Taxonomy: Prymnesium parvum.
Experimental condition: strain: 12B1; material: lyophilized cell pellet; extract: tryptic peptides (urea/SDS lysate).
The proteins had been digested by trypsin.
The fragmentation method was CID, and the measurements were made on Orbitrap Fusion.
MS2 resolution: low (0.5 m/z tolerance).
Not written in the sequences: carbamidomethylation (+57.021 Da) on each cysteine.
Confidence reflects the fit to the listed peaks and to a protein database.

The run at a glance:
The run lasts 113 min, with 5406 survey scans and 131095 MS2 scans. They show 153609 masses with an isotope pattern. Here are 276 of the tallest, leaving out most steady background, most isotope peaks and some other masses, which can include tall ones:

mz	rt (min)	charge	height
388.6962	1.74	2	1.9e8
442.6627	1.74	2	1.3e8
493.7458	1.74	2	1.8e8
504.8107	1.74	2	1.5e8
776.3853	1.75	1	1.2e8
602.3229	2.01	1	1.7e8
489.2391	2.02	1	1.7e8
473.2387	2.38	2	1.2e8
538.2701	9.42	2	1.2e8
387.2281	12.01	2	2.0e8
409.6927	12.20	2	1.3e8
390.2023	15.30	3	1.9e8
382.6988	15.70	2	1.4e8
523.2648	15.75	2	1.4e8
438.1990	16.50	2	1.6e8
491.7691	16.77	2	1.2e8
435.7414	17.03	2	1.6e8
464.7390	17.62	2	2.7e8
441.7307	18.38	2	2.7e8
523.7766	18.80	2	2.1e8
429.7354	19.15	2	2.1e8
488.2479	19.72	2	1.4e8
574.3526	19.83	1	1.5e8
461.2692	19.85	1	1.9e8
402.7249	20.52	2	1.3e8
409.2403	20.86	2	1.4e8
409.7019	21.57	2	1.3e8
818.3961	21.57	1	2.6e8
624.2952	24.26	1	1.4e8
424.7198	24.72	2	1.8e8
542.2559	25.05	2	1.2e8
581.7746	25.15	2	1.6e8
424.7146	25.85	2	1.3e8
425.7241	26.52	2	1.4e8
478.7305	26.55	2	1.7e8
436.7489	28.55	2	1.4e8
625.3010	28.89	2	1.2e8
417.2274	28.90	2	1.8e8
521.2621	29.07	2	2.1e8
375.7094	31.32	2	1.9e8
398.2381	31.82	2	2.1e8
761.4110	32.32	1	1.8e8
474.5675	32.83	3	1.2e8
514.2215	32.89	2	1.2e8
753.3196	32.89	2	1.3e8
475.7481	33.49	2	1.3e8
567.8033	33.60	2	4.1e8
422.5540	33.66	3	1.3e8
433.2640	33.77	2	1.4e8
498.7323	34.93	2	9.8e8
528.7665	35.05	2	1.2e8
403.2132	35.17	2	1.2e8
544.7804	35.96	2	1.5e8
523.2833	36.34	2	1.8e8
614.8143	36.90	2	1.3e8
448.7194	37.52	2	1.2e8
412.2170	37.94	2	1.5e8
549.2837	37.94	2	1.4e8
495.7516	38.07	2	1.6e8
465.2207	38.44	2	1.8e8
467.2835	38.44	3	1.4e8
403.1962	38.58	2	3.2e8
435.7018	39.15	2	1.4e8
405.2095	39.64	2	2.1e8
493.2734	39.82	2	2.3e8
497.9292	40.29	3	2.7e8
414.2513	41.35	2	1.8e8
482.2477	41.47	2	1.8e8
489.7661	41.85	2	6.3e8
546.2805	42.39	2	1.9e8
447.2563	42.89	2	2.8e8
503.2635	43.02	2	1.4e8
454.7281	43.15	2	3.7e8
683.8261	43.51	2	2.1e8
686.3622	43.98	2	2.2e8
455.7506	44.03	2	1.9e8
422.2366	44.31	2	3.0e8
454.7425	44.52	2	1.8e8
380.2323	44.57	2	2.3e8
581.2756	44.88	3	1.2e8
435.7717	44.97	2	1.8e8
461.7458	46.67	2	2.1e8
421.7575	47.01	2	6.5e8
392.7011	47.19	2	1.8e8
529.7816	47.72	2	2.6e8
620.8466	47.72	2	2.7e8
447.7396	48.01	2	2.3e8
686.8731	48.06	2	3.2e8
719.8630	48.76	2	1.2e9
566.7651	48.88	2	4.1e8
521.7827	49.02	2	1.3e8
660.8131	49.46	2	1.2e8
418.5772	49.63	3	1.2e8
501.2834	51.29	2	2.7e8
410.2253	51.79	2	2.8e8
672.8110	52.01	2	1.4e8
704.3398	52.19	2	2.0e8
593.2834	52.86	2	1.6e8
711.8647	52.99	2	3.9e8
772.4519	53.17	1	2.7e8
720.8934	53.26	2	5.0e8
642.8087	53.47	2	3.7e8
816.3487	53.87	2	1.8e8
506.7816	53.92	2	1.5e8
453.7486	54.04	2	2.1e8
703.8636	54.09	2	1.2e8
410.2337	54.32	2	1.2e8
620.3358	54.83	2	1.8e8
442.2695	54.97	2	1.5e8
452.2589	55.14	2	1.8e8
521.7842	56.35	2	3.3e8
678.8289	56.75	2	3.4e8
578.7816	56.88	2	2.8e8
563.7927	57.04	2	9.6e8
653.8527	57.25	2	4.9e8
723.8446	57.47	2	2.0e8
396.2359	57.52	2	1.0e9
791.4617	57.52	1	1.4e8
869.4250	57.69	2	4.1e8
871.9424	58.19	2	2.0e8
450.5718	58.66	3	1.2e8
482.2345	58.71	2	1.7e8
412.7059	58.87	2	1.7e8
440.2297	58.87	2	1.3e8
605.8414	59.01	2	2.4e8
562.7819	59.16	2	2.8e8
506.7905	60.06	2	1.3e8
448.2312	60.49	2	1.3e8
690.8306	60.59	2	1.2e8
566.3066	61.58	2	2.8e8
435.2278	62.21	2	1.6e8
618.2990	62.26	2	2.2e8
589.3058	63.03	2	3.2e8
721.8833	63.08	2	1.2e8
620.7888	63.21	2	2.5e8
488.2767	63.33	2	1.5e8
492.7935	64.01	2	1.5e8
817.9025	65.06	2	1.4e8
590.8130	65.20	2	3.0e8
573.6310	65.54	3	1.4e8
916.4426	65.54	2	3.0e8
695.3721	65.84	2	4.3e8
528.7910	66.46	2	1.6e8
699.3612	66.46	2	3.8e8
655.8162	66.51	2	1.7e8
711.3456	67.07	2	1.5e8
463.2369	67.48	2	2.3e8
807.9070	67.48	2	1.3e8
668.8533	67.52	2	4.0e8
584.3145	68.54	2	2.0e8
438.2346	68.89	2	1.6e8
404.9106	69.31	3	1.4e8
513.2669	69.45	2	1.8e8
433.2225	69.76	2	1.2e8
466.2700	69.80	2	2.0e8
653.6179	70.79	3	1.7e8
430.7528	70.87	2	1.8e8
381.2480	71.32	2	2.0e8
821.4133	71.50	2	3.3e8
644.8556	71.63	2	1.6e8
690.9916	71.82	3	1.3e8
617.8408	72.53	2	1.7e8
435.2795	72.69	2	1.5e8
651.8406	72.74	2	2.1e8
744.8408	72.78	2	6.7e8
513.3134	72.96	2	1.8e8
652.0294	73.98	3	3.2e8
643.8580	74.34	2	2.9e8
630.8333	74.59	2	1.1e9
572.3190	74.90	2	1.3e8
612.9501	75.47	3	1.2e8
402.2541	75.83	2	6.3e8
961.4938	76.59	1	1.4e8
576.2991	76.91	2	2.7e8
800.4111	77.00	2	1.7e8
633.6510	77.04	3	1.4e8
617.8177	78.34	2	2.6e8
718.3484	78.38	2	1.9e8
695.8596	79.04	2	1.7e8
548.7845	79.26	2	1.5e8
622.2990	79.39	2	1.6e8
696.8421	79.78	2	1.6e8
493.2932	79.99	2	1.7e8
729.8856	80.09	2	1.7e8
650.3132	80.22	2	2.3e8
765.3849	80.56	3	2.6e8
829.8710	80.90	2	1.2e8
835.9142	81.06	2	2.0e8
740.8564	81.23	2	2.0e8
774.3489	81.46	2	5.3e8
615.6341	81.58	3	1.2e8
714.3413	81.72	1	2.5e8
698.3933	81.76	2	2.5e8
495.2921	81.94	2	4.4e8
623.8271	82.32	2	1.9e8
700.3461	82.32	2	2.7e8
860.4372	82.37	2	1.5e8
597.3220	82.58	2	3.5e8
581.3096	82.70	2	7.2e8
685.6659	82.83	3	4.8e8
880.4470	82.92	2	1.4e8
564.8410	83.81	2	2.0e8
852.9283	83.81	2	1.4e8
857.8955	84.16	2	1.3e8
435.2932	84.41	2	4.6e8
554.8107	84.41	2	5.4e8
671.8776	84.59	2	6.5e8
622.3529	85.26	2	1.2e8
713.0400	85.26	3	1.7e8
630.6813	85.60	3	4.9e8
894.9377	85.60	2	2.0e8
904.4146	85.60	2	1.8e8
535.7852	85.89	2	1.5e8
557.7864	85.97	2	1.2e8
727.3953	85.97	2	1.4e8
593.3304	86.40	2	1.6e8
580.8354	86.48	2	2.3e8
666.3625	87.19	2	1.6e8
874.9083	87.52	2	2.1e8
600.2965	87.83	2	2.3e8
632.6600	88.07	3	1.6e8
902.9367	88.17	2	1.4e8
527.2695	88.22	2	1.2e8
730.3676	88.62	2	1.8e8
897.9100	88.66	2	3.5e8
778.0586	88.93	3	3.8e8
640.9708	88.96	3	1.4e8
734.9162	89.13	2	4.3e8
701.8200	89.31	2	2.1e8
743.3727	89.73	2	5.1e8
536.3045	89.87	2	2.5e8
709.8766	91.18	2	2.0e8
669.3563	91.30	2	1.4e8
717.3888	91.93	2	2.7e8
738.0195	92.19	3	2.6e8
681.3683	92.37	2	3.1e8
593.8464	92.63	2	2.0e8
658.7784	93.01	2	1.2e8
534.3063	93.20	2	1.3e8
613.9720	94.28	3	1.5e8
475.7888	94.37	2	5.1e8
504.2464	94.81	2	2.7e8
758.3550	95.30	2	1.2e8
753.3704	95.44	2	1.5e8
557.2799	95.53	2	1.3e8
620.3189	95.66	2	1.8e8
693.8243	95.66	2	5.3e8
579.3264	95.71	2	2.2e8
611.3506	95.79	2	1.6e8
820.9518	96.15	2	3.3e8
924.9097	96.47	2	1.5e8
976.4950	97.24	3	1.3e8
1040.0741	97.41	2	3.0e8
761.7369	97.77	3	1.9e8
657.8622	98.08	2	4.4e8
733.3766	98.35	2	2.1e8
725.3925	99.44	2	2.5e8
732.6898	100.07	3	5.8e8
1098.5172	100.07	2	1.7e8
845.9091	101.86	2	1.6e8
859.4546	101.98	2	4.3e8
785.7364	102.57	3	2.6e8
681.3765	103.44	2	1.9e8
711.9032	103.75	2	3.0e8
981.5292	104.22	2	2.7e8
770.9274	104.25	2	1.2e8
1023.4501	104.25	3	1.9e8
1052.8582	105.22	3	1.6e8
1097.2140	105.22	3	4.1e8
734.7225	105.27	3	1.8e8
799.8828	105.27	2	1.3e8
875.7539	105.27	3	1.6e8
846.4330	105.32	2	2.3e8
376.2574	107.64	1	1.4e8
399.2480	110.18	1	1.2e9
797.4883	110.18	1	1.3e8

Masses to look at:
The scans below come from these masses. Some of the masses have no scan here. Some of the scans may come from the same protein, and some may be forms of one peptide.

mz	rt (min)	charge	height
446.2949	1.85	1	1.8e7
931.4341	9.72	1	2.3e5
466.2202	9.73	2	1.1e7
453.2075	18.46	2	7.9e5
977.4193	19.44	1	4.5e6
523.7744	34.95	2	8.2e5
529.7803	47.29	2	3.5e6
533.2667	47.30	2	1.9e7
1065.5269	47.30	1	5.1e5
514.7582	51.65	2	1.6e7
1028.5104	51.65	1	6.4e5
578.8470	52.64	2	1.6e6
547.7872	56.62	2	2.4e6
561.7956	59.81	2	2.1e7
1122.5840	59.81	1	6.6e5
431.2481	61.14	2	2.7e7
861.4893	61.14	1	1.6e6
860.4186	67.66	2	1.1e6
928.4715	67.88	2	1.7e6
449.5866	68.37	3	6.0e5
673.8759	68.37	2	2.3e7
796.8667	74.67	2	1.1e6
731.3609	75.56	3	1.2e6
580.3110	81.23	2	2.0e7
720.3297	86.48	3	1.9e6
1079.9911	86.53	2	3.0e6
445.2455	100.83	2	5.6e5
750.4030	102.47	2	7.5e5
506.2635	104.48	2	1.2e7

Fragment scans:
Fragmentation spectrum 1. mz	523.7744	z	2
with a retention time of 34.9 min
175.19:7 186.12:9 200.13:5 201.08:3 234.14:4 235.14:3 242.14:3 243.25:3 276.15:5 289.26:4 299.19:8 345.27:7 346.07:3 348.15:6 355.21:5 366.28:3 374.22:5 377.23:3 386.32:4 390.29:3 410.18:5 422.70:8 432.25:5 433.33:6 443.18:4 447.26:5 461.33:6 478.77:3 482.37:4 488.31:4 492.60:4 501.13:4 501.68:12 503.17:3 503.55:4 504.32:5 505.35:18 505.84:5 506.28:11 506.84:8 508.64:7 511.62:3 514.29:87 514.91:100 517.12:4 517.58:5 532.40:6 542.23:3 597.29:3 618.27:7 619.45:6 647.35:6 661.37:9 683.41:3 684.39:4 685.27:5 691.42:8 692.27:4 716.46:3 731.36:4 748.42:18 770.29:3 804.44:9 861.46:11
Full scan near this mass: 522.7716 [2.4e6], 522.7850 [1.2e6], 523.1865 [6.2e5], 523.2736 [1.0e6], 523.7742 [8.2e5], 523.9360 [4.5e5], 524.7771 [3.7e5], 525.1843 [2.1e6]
Peak annotations: b2 = 186.12, y2 = 234.14, b3 = 299.19, b4 = 386.32, y4 = 461.33, precursor-H2O^2+ = 514.91, y5 = 532.40, y6 = 661.37, b7-NH3 = 683.41, y7-NH3 = 731.36, y7 = 748.42, y8 = 861.46
Proposed peptide: ANLSEANLSK
Match confidence: 99%

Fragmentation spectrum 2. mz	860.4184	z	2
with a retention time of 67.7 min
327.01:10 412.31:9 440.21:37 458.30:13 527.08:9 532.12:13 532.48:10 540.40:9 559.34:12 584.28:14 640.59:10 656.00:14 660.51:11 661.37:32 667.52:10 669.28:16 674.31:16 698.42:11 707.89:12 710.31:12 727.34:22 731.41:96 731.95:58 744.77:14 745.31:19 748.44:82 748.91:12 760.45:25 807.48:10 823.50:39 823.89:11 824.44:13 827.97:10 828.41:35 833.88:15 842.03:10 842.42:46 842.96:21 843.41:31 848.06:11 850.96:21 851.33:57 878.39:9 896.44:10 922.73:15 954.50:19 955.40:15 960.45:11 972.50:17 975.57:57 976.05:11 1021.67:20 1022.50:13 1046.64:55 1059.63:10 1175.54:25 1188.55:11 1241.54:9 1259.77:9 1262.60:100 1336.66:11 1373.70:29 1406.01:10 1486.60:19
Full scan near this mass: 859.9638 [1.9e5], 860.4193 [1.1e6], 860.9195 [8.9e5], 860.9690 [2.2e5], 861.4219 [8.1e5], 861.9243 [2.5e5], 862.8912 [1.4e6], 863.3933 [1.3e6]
Relative to scan 1, the neutral mass is about 673.29 Da heavier. Recurring here: scan 1's y6 and y7. Shifted by that mass: that scan's b3 to 972.50 (b9 here), b4 to 1059.63 (b10 here).
Peak annotations: b4-H2O = 440.21, b4 = 458.30, y6 = 661.37, b6 = 674.31, b7-H2O = 727.34, y7-NH3 = 731.41, b7 = 745.31, y7 = 748.44, precursor-H2O^2+ = 851.33, b9-H2O = 954.50, b9 = 972.50, y9 = 975.57, y10 = 1046.64, b10 = 1059.63, y11 = 1175.54, b11 = 1188.55, b12-H2O = 1241.54, y12 = 1262.60, b13 = 1373.70, b14 = 1486.60
Proposed peptide: ETNLSEANLSEANLSK
Match confidence: 99%

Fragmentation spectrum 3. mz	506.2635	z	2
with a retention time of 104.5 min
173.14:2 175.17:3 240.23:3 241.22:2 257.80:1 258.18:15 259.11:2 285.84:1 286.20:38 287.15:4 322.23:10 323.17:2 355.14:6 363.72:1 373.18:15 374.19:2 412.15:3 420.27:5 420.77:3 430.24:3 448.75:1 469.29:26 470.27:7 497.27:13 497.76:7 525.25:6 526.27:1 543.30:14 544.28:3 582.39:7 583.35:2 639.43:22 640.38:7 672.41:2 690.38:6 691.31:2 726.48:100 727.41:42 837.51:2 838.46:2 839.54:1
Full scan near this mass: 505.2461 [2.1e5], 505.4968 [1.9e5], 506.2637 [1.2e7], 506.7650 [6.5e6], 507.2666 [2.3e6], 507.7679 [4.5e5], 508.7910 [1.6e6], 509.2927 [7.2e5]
Peak annotations: b2 = 173.14, y1 = 175.17, a3 = 258.18, b3 = 286.20, y2 = 322.23, b4-H2O = 355.14, b4 = 373.18, b4 isotope = 374.19, b5-H2O = 412.15, y7^2+ = 420.27, b5 = 430.24, y3 = 469.29, y3 isotope = 470.27, precursor-H2O^2+ = 497.27, b6-H2O = 525.25, b6-H2O isotope = 526.27, b6 = 543.30, b6 isotope = 544.28, y4 = 582.39, y4 isotope = 583.35, y5 = 639.43, y5 isotope = 640.38, b7-H2O = 672.41, b7 = 690.38, b7 isotope = 691.31, y6 = 726.48, y6 isotope = 727.41, b8 = 837.51
Proposed peptide: DGISGLFFR
Match confidence: 99%

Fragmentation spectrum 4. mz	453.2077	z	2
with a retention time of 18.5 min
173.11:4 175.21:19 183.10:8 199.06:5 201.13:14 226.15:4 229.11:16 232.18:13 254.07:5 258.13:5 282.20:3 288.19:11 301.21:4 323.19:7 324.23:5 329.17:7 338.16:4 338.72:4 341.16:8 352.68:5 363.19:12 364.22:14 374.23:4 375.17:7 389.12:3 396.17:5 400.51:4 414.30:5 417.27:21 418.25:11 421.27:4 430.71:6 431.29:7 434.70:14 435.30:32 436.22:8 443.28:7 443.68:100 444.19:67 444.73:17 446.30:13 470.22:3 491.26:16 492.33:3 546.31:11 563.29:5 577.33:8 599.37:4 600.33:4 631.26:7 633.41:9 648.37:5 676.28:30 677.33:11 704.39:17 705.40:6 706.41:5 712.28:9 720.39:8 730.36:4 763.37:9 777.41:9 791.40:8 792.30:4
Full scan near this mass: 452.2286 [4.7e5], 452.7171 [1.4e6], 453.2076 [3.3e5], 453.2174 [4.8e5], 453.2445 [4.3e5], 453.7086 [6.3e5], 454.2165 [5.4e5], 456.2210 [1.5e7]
Peak annotations: y1 = 175.21, y2-NH3 = 229.11, b3 = 258.13, b4 = 329.17, y3 = 375.17, precursor-H2O^2+ = 444.19, y4 = 446.30, y5 = 577.33, y6 = 648.37, y7 = 763.37
Proposed peptide: AADAMAEAR
Match confidence: 90%

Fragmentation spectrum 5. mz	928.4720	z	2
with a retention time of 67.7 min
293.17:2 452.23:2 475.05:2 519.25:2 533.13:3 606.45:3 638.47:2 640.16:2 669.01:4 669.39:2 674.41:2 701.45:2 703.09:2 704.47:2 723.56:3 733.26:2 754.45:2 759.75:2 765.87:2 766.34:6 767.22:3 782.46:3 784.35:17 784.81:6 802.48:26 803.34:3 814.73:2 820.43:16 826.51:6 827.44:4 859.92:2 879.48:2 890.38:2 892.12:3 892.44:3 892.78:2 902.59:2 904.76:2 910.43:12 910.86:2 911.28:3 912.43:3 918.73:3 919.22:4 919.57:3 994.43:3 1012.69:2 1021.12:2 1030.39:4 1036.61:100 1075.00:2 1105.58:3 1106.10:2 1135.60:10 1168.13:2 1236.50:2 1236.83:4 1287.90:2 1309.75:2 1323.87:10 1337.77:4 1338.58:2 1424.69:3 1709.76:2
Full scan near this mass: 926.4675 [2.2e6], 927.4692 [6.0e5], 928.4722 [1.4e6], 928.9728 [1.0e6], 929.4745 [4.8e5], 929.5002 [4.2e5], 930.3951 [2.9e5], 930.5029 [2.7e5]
Peak annotations: b5 = 533.13, y5 = 606.45, b7-NH3 = 704.47, b8-H2O = 802.48, b8 = 820.43, y7 = 826.51, y7 isotope = 827.44, b10-H2O = 1012.69, y9 = 1036.61, y10 = 1135.60, y11 = 1236.83, y12 = 1323.87, y13 = 1424.69
Proposed peptide: TTTQTSTVPIGYM(ox)QALK
Match confidence: 99%

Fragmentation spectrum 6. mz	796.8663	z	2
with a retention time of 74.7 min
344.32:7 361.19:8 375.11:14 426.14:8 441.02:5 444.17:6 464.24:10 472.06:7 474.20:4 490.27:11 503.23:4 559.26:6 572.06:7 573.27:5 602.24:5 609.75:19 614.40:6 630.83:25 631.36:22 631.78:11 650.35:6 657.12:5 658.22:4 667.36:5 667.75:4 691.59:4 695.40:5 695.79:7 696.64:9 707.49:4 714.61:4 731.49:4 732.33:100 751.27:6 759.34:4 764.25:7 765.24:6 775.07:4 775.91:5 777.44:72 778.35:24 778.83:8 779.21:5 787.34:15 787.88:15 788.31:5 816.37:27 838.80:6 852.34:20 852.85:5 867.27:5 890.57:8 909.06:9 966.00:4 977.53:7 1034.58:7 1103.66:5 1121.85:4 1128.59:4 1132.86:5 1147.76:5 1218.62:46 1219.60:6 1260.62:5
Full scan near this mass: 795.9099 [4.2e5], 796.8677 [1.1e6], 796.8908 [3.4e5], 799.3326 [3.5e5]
Peak annotations: b4 = 375.11, a5 = 444.17, y4 = 464.24, b6 = 559.26, y12^2+ = 609.75, y13^2+ = 667.36, y15^2+ = 731.49, y7-H2O = 759.34, y7 = 777.44, y7 isotope = 778.35, precursor-H2O^2+ = 787.88, b9 = 816.37, y8 = 890.57, y9 = 977.53, y10 = 1034.58, y12 = 1218.62, y12 isotope = 1219.60
Proposed peptide: MAGDPSGSIPTDAAFR
Match confidence: 99%

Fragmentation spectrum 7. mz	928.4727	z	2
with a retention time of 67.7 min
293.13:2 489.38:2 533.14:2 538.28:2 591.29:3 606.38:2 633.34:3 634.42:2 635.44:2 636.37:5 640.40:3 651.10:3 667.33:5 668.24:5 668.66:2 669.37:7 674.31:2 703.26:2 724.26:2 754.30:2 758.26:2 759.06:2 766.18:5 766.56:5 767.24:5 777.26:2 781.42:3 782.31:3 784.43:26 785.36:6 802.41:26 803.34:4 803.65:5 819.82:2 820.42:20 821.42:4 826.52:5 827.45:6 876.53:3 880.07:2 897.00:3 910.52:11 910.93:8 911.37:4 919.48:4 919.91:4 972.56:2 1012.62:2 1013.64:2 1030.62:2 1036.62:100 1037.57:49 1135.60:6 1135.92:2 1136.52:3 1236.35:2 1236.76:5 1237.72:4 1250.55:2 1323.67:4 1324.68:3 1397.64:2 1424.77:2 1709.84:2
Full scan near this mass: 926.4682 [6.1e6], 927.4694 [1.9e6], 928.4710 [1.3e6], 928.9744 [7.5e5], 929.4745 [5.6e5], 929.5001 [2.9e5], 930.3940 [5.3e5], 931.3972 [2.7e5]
The same precursor as scan 5 and at about the same time. Recurring here: scan 5's b5, b8, y5, y7, y9, y10, y11 and y12.
Peak annotations: b5 = 533.14, y5 = 606.38, b7-H2O = 703.26, b8-H2O = 802.41, b8 = 820.42, b8 isotope = 821.42, y7 = 826.52, y15^2+ = 827.45, precursor-H2O^2+ = 919.48, b10-H2O = 1012.62, b10 = 1030.62, y9 = 1036.62, y9 isotope = 1037.57, y10 = 1135.60, y11 = 1236.76, y11 isotope = 1237.72, y12 = 1323.67, y12 isotope = 1324.68, b13 = 1397.64, b16 = 1709.84
Proposed peptide: TTTQTSTVPIGYM(ox)QALK
Match confidence: 99%

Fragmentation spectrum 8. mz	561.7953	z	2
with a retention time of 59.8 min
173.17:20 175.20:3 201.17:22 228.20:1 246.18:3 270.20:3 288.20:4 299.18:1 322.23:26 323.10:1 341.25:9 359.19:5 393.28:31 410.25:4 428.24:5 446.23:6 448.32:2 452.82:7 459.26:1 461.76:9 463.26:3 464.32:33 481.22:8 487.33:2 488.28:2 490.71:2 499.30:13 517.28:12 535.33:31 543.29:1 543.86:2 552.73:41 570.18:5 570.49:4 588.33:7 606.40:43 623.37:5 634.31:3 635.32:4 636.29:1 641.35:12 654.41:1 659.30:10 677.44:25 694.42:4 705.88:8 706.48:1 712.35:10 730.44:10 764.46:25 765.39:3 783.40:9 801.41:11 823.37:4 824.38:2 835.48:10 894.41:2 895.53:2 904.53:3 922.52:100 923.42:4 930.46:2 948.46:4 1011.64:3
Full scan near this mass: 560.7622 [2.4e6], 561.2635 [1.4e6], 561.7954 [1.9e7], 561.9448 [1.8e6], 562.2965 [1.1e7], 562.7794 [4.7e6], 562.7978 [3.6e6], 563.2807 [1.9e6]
Peak annotations: a2 = 173.17, y1 = 175.20, b2 = 201.17, b3-H2O = 270.20, b3 = 288.20, y2 = 322.23, b4-H2O = 341.25, b4 = 359.19, y3 = 393.28, b5-H2O = 428.24, b5 = 446.23, y10^2+ = 461.76, y4 = 464.32, b6-H2O = 499.30, b6 or y5-H2O = 517.28, y5 = 535.33, precursor-H2O^2+ = 552.73, b7 = 588.33, y6 = 606.40, b8-H2O = 641.35, b8 = 659.30, y7 = 677.44, b9-H2O = 712.35, b9 = 730.44, y8 = 764.46, y8 isotope = 765.39, b10-H2O = 783.40, b10 = 801.41, y9 = 835.48, y10-H2O = 904.53, y10 = 922.52, y10 isotope = 923.42, b11-H2O = 930.46, b11 = 948.46
Proposed peptide: TVSASAAAAAFR
Match confidence: 99%

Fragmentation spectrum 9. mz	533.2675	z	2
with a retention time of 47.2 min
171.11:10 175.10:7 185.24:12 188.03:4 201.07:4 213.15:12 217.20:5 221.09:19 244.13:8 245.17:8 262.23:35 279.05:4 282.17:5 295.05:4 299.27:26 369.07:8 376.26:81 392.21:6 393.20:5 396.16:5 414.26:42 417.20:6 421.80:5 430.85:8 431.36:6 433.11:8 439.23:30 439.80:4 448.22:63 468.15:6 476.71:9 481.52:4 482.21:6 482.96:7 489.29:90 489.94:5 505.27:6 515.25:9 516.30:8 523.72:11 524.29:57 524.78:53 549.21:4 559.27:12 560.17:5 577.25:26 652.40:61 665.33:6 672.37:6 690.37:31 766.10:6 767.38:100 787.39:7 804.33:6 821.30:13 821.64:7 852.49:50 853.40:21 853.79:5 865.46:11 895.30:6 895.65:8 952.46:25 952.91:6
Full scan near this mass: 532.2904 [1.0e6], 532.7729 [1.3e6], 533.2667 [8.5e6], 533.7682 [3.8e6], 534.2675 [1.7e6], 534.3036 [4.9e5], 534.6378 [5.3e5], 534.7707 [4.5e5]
Peak annotations: b2 = 171.11, y1 = 175.10, y2-H2O = 244.13, y2 = 262.23, b3-NH3 = 282.17, b3 = 299.27, y3 = 376.26, b4-H2O = 396.16, b4 = 414.26, y7-H2O^2+ = 439.23, y7^2+ = 448.22, y8^2+ = 476.71, y4 = 489.29, precursor-H2O^2+ = 524.29, b5-H2O = 559.27, b5 = 577.25, y5 = 652.40, b6-H2O = 672.37, b6 = 690.37, y6 = 767.38, b7-NH3 = 787.39, b7 = 804.33, y8 = 952.46
Proposed peptide: LGQDYLNSR
Match confidence: 99%

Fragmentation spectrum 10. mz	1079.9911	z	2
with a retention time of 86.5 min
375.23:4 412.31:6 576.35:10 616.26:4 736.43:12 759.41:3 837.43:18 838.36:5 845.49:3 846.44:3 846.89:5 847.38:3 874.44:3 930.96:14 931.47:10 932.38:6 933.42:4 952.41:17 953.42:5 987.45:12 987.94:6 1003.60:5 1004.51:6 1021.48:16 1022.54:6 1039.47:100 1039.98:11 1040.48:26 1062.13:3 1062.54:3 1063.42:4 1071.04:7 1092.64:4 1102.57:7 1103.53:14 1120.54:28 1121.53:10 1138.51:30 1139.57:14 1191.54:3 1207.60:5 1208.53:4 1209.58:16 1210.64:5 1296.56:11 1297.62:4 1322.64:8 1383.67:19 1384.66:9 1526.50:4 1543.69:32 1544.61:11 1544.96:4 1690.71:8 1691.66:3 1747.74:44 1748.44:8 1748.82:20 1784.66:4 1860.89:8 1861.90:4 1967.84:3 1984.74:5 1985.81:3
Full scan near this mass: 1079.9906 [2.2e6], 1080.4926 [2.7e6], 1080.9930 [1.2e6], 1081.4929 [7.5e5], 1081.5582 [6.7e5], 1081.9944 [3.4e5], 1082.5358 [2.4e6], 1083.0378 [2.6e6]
Peak annotations: y3 = 375.23, b4 = 412.31, y5 = 576.35, b6 = 616.26, y6 = 736.43, b7-NH3 = 759.41, y7 = 837.43, y7 isotope = 838.36, b8-H2O = 845.49, b8-NH3 = 846.44, y16^2+ = 874.44, y17^2+ = 930.96, y8 = 952.41, y8 isotope = 953.42, y18^2+ = 987.45, b10-H2O = 1003.60, b10-NH3 = 1004.51, b10 = 1021.48, y9 = 1039.47, precursor-H2O^2+ = 1071.04, a11 = 1092.64, b11-H2O = 1102.57, b11-NH3 = 1103.53, b11 = 1120.54, y10 = 1138.51, y10 isotope = 1139.57, y11-H2O = 1191.54, b12 = 1207.60, b12 isotope = 1208.53, y11 = 1209.58, y11 isotope = 1210.64, y12 = 1296.56, y12 isotope = 1297.62, b13 = 1322.64, y13 = 1383.67, y13 isotope = 1384.66, y14 = 1543.69, y14 isotope = 1544.61, y15 = 1690.71, y15 isotope = 1691.66, y16 = 1747.74, b17 = 1784.66, y17 = 1860.89, y17 isotope = 1861.90, b19-NH3 = 1967.84
Proposed peptide: NALIGFCSSAVSDTCSNSLR
Match confidence: 99%

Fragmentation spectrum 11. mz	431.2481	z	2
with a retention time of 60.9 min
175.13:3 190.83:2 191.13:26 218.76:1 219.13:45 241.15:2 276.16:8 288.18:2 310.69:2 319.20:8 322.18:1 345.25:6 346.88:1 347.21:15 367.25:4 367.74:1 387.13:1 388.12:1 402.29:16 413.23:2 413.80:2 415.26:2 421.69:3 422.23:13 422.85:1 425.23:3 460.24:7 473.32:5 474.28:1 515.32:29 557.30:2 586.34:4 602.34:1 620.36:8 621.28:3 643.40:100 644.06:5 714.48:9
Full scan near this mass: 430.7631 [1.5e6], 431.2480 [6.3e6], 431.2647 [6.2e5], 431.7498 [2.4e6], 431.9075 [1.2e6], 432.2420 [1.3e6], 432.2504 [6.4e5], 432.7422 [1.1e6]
Peak annotations: y1 = 175.13, a2 = 191.13, b2 = 219.13, b3 = 276.16, y2 = 288.18, a4 = 319.20, b4 = 347.21, y3 = 402.29, precursor-H2O^2+ = 422.23, b5 = 460.24, y4 = 515.32, y5 = 586.34, y6 = 643.40, y7 = 714.48
Proposed peptide: FAGALNLR
Match confidence: 99%

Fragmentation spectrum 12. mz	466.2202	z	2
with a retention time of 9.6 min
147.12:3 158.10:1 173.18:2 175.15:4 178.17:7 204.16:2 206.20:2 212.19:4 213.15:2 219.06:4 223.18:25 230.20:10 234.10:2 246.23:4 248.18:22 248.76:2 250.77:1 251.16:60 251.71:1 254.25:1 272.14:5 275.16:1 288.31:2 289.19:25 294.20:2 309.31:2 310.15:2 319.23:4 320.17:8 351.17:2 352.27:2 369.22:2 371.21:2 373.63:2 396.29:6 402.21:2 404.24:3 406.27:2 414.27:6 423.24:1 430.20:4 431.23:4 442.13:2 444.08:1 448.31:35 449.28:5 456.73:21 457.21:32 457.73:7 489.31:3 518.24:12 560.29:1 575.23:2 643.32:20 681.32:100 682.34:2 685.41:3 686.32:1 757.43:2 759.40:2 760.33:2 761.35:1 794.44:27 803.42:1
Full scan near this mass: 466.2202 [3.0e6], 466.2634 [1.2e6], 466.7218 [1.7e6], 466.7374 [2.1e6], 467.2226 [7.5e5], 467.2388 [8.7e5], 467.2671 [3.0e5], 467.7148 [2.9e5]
Peak annotations: y1 = 175.15, a2 = 223.18, b2 = 251.16, y3-NH3 = 272.14, y3 = 289.19, b3-H2O = 396.29, y4 = 404.24, b3 = 414.27, precursor-H2O^2+ = 457.21, y5 = 518.24, b5 = 643.32, y6 = 681.32, y7 = 794.44
Proposed peptide: HLYNDGGR
Match confidence: 99%

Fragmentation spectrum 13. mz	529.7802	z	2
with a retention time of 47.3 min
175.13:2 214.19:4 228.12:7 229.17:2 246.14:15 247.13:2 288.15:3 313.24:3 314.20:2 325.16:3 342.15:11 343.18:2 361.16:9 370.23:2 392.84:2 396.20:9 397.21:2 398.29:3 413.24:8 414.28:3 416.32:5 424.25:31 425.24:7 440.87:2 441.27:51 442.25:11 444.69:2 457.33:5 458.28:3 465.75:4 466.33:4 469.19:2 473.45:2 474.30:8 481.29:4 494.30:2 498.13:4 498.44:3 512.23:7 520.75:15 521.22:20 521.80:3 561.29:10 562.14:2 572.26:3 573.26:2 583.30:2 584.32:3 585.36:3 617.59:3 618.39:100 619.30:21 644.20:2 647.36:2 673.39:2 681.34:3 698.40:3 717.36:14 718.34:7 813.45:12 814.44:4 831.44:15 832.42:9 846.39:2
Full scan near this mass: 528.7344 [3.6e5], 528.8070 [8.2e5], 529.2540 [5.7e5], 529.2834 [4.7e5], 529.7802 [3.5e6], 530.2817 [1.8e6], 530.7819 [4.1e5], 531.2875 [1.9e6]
Peak annotations: y1 = 175.13, y2 = 246.14, b4-NH3 = 325.16, b4 = 342.15, y3 = 361.16, a5 = 413.24, y8^2+ = 416.32, b5-NH3 = 424.25, b5-NH3 isotope = 425.24, b5 = 441.27, b5 isotope = 442.25, y9^2+ = 465.75, y4 = 474.30, b6-NH3 = 481.29, b6 = 498.13, precursor-H2O^2+ = 520.75, y5 = 561.29, y5 isotope = 562.14, b7 = 585.36, y6 = 618.39, y6 isotope = 619.30, b8-NH3 = 681.34, b8 = 698.40, y7 = 717.36, y7 isotope = 718.34, b9 or y8-H2O = 813.45, y8 = 831.44, y8 isotope = 832.42
Proposed peptide: AGVNVGSIDAR
Match confidence: 99%

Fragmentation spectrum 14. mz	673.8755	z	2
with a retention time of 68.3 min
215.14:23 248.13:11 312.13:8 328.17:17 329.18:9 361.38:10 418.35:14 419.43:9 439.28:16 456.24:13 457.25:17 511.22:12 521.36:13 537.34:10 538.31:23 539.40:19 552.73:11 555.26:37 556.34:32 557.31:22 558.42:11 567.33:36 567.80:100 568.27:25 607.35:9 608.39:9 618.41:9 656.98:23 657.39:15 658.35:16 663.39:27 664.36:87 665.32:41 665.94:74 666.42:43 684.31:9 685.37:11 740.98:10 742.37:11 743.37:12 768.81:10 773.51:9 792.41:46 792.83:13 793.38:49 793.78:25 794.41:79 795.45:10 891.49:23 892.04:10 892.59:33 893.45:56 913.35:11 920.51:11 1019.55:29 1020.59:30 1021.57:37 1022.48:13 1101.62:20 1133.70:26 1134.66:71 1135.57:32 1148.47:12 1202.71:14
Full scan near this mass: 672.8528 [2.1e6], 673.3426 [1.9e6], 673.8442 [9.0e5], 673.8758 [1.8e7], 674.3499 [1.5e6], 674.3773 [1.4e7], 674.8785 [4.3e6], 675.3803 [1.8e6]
Peak annotations: b2 = 215.14, y2 = 248.13, b3 = 328.17, y3 = 361.38, y4 = 418.35, b4-NH3 = 439.28, b4 = 456.24, b5-H2O = 537.34, b5-NH3 = 538.31, b5 = 555.26, y7 = 663.39, b6-H2O = 666.42, b6 = 684.31, y8 = 792.41, y9 = 891.49, y10 = 1019.55
Proposed peptide: TILQVEGSTGLTK
Match confidence: 99%

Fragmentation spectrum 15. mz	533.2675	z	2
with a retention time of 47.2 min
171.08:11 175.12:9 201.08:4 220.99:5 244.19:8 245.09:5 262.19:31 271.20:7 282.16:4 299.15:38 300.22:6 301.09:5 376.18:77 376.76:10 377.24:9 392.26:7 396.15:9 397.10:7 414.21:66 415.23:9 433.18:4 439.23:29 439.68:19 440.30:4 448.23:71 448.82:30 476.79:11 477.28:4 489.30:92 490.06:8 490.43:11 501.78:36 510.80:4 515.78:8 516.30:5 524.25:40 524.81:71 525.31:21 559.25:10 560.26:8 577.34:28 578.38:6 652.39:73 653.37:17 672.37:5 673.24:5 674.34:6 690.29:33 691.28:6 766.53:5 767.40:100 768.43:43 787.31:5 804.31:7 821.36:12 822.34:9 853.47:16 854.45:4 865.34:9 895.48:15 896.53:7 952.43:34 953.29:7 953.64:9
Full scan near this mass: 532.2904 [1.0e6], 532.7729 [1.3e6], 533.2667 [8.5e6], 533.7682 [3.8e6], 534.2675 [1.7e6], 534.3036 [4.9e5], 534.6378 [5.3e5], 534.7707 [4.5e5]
The same precursor as scan 9 and at about the same time. Shared peaks include that scan's y2, y3, y4, y5, y6, y7^2+, y8 and y8^2+.
Peak annotations: b2 = 171.08, y1 = 175.12, y2-H2O = 244.19, y2 = 262.19, a3 = 271.20, b3-NH3 = 282.16, b3 = 299.15, y3 = 376.18, b4-H2O = 396.15, b4 = 414.21, b4 isotope = 415.23, y7-H2O^2+ = 439.23, y7^2+ = 448.23, y8^2+ = 476.79, y4 = 489.30, precursor-H2O^2+ = 524.25, b5-H2O = 559.25, b5 = 577.34, b5 isotope = 578.38, y5 = 652.39, y5 isotope = 653.37, b6-H2O = 672.37, b6-NH3 = 673.24, b6 = 690.29, b6 isotope = 691.28, y6 = 767.40, y6 isotope = 768.43, b7-NH3 = 787.31, b7 = 804.31, y7 = 895.48, y7 isotope = 896.53, y8 = 952.43, y8 isotope = 953.29
Proposed peptide: LGQDYLNSR
Match confidence: 99%

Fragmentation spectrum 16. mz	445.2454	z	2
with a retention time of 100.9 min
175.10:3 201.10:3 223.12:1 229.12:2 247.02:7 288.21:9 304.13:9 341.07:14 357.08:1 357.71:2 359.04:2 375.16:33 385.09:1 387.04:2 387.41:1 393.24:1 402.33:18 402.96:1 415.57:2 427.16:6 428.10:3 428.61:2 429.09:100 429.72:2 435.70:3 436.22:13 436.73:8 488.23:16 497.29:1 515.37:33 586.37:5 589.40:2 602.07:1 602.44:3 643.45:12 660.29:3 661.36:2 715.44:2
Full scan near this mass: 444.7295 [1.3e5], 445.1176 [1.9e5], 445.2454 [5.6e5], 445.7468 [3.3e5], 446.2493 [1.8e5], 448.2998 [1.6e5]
Relative to scan 11, the neutral mass is about 27.99 Da heavier. The peaks in common include scan 11's y1, y2, y3, y4, y5 and y6. Moved by the same mass: scan 11's b2 to 247.02, b3 to 304.13, b4 to 375.16, b5 to 488.23.
Peak annotations: y1 = 175.10, b2-H2O = 229.12, b2 = 247.02, y2 = 288.21, b3 = 304.13, b4 = 375.16, y3 = 402.33, precursor-H2O^2+ = 436.22, b5 = 488.23, y4 = 515.37, y5 = 586.37, b6 = 602.44, y6 = 643.45, b7 = 715.44
Proposed peptide: (fo)-FAGALNLR
Match confidence: 90%

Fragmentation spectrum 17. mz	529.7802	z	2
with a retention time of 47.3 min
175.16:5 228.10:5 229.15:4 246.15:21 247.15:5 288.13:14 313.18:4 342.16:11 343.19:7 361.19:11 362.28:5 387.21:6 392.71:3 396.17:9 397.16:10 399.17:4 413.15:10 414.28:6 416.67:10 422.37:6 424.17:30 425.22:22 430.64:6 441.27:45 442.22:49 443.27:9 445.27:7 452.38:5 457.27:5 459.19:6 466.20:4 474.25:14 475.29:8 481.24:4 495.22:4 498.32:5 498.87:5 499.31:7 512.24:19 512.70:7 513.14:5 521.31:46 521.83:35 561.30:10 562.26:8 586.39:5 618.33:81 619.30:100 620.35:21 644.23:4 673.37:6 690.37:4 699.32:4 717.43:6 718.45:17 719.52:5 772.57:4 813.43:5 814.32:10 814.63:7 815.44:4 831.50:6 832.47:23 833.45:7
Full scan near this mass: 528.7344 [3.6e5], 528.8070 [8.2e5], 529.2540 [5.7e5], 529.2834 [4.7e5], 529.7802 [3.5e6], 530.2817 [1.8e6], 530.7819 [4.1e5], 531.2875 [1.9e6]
The same precursor as scan 13 and at about the same time. The peaks in common include that scan's y1, y2, y3, y4, y5, y6, y7 and y8.
Peak annotations: y1 = 175.16, b3 = 228.10, y2 = 246.15, b4 = 342.16, y3 = 361.19, b5-NH3 = 424.17, b5 = 441.27, y4 = 474.25, b6-NH3 = 481.24, b6 = 498.32, y5 = 561.30, y6 = 618.33, y7-H2O = 699.32, y7 = 717.43, y8-NH3 = 814.32, y8 = 831.50
Proposed peptide: AGVNVGSIDAR
Match confidence: 99%

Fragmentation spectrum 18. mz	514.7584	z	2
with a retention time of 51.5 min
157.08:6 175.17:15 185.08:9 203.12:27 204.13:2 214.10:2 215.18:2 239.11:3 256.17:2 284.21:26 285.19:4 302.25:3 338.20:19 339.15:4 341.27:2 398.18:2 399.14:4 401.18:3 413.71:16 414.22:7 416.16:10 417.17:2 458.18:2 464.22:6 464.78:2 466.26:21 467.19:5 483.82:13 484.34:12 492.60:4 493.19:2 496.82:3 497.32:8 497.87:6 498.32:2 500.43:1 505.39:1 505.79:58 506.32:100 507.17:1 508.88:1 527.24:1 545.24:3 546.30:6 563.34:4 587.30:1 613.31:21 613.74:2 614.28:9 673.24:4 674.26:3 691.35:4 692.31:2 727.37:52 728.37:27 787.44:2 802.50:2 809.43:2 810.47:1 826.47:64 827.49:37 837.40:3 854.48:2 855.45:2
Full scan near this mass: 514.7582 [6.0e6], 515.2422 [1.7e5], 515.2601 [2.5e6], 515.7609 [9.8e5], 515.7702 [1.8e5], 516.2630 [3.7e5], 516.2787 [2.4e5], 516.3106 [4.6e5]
Peak annotations: y1-H2O = 157.08, y1 or a2 = 175.17, b2-H2O = 185.08, b2 = 203.12, b3-H2O = 284.21, b3 = 302.25, y2 = 338.20, b4-H2O = 398.18, b4-NH3 = 399.14, y6^2+ = 413.71, b4 = 416.16, b4 isotope = 417.17, y7^2+ = 464.22, y3 = 466.26, y3 isotope = 467.19, precursor-H2O^2+ = 505.79, b5-H2O = 545.24, b5-NH3 = 546.30, b5 = 563.34, y4 = 613.31, b6 = 691.35, b6 isotope = 692.31, y5 = 727.37, y5 isotope = 728.37, y6 = 826.47, y6 isotope = 827.49, b7-NH3 = 837.40
Proposed peptide: TTVNFQYR
Match confidence: 99%

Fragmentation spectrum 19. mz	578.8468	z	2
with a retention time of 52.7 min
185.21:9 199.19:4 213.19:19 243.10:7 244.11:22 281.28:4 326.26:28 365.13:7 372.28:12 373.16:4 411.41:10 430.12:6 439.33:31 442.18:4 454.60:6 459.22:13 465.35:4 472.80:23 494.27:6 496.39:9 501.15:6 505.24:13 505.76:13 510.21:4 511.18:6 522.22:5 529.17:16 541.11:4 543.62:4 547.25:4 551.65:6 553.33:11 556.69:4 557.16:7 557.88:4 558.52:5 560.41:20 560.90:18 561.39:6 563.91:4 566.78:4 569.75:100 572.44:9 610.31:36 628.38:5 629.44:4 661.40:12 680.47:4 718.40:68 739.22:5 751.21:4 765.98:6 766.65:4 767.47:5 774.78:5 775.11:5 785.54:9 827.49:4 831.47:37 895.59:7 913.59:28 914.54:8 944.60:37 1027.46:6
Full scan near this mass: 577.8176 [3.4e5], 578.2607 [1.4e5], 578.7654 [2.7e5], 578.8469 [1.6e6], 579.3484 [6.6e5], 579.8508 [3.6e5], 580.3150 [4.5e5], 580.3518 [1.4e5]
Peak annotations: a2 = 185.21, b2 = 213.19, y2 = 244.11, b3 = 326.26, y3 = 372.28, a4 = 411.41, b4 = 439.33, y4-NH3 = 442.18, y4 = 459.22, y9^2+ = 472.80, b5 = 496.39, y5 = 560.41, precursor-H2O^2+ = 569.75, y6 = 661.40, b7-H2O = 680.47, y7 = 718.40, b8-H2O = 767.47, b8 = 785.54, y8 = 831.47, b9-H2O = 895.59, b9 = 913.59, b9 isotope = 914.54, y9 = 944.60
Proposed peptide: VIIIGTTSQPK
Match confidence: 99%

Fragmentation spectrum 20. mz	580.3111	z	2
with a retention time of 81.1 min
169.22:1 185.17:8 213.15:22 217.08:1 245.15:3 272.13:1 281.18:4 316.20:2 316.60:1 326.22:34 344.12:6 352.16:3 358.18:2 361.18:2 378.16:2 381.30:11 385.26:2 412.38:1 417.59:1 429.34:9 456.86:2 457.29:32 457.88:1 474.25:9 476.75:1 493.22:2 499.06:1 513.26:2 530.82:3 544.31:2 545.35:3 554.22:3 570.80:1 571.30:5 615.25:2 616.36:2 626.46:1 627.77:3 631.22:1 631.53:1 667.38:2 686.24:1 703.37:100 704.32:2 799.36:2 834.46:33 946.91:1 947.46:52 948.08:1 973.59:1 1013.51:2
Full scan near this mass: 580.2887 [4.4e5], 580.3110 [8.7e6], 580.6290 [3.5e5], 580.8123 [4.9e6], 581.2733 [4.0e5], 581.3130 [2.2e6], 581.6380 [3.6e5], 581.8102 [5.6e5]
Peak annotations: a2 = 185.17, b2 = 213.15, b3 = 326.22, y6^2+ = 352.16, y3-NH3 = 361.18, y3 = 378.16, a4 = 429.34, b4 = 457.29, y8^2+ = 474.25, y4 = 493.22, y9^2+ = 530.82, b5 = 554.22, precursor-H2O^2+ = 571.30, b6 = 667.38, y6 = 703.37, y6 isotope = 704.32, y7 = 834.46, y8 = 947.46, b9 = 1013.51
Proposed peptide: VLLMPIDACK
Match confidence: 99%

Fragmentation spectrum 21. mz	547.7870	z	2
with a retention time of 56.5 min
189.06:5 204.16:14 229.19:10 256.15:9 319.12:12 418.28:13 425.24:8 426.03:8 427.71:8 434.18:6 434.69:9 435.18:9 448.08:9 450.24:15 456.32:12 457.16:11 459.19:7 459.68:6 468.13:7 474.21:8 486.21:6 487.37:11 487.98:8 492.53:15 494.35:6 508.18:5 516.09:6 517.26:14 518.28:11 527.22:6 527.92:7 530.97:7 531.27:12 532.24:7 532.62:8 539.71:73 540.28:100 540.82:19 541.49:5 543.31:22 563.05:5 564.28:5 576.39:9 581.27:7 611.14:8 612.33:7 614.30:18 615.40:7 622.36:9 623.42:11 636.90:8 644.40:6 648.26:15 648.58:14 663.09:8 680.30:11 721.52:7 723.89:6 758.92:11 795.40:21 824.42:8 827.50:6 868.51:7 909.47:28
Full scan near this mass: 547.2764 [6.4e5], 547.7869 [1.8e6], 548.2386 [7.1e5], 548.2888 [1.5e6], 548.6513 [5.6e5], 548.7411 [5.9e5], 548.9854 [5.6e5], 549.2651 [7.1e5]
Peak annotations: none made
Proposed peptide: no confident match

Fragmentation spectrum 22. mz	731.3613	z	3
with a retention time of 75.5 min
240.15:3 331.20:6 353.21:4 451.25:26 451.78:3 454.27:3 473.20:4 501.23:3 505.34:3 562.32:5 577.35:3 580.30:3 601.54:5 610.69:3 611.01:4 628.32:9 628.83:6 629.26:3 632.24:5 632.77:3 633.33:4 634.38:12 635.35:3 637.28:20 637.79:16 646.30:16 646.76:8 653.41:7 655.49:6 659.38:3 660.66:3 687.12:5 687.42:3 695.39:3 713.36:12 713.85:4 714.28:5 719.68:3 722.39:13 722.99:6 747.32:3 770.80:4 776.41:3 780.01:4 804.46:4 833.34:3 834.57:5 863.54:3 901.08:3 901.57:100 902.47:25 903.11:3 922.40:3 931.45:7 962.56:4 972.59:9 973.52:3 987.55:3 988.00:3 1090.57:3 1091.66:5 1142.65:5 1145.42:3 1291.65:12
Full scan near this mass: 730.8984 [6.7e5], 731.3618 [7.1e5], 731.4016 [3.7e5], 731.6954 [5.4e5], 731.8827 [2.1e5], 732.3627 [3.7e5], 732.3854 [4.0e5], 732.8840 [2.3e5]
Peak annotations: y3 = 331.20, y9^2+ = 451.25, b5 = 505.34, y5 = 577.35, y6 = 634.38, y6 isotope = 635.35, b13-H2O^2+ = 637.28, b13^2+ = 646.30, b7-NH3 = 713.36, b16^2+ = 780.01, y8 = 804.46, y9 = 901.57, y9 isotope = 902.47, y10 = 972.59, y10 isotope = 973.52, y20^2+ = 987.55, b13 = 1291.65
Proposed peptide: AFNGDKPMSANSAPGIGFVSPK
Match confidence: 90%

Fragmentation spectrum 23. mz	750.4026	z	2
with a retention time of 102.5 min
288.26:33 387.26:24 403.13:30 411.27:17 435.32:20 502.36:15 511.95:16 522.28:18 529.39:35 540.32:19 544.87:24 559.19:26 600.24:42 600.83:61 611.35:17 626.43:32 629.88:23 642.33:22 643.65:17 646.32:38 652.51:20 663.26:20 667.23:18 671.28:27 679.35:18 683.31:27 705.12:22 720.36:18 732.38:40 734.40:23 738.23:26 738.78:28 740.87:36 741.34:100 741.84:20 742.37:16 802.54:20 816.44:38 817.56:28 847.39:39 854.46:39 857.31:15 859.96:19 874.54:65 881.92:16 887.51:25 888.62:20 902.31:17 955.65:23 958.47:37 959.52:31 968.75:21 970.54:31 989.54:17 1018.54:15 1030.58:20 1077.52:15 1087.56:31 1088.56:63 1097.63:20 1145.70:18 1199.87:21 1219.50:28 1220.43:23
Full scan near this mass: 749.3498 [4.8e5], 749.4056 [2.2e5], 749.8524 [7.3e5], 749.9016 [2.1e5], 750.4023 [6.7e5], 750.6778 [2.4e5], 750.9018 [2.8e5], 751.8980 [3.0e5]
Peak annotations: y2 = 288.26, y3 = 403.13, y4 = 502.36, y5 = 559.19, b7 = 626.43, y12^2+ = 629.88, y6 = 646.32, b9 = 854.46, y8 = 874.54, y10 = 1030.58, b12 = 1097.63, y11 = 1145.70
Proposed peptide: GAILDGVDLSGVDLR
Match confidence: 99%

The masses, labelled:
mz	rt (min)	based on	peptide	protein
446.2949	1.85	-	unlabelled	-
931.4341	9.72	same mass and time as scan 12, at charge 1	HLYNDGGR	ADP,ATP carrier protein (A0AB34JJH5)
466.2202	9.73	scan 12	HLYNDGGR	ADP,ATP carrier protein (A0AB34JJH5)
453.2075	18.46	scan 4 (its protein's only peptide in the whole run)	AADAMAEAR	Arf-GAP with coiled-coil, ANK repeat and PH domain-containing protein 2 (A0AB34JQE3) (rests on one peptide)
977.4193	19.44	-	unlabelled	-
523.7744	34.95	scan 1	ANLSEANLSK	Pentapeptide repeat-containing protein (A0AB34I795)
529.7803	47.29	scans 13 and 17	AGVNVGSIDAR	Uncharacterized protein (A0AB34IKL9)
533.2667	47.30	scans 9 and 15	LGQDYLNSR	ADP,ATP carrier protein (A0AB34JJH5)
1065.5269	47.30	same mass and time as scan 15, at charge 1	LGQDYLNSR	ADP,ATP carrier protein (A0AB34JJH5)
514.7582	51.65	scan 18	TTVNFQYR	ADP,ATP carrier protein (A0AB34JJH5)
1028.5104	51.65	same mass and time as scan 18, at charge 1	TTVNFQYR	ADP,ATP carrier protein (A0AB34JJH5)
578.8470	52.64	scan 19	VIIIGTTSQPK	AAA+ ATPase domain-containing protein (A0AB34IX31)
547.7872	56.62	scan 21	unlabelled	-
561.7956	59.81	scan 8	TVSASAAAAAFR	ADP,ATP carrier protein (A0AB34JJH5)
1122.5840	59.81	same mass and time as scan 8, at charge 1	TVSASAAAAAFR	ADP,ATP carrier protein (A0AB34JJH5)
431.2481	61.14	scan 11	FAGALNLR	Pentapeptide repeat-containing protein (A0AB34I795)
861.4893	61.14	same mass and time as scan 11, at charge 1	FAGALNLR	Pentapeptide repeat-containing protein (A0AB34I795)
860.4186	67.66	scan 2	ETNLSEANLSEANLSK	Pentapeptide repeat-containing protein (A0AB34I795)
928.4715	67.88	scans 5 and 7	TTTQTSTVPIGYM(ox)QALK	ADP,ATP carrier protein (A0AB34JJH5)
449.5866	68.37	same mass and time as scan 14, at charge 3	TILQVEGSTGLTK	ADP,ATP carrier protein (A0AB34JJH5)
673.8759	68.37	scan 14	TILQVEGSTGLTK	ADP,ATP carrier protein (A0AB34JJH5)
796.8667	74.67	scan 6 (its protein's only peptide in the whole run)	MAGDPSGSIPTDAAFR	EF-hand domain-containing protein (A0AB34IPT5) (rests on one peptide)
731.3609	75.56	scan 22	AFNGDKPMSANSAPGIGFVSPK	Uncharacterized protein (A0AB34IKL9)
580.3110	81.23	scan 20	VLLMPIDACK	ADP,ATP carrier protein (A0AB34JJH5)
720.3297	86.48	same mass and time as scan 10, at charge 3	NALIGFCSSAVSDTCSNSLR	ADP,ATP carrier protein (A0AB34JJH5)
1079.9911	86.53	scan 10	NALIGFCSSAVSDTCSNSLR	ADP,ATP carrier protein (A0AB34JJH5)
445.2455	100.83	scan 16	(fo)-FAGALNLR	Pentapeptide repeat-containing protein (A0AB34I795)
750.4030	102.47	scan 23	GAILDGVDLSGVDLR	a variant or close relative of Pentapeptide repeat-containing protein (A0AB34I795)
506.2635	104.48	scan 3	DGISGLFFR	ADP,ATP carrier protein (A0AB34JJH5)

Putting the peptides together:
- Scans 1, 2, 11, 16 and 23: 4 peptides of Pentapeptide repeat-containing protein (AB1Y20_017195, A0AB34I795) or of its close relatives.
- Scans 3, 5, 7, 8, 9, 10, 12, 14, 15, 18 and 20: 9 peptides of ADP,ATP carrier protein (AB1Y20_022401, A0AB34JJH5). These scans cover residues 106-113, 124-131, 183-217, 275-294, 298-314, 320-328 and 350-358 of its 359 residues.
- Scans 13, 17 and 22: 2 peptides of Uncharacterized protein (AB1Y20_012896, A0AB34IKL9). These scans cover residues 126-147 and 239-249 of its 267 residues.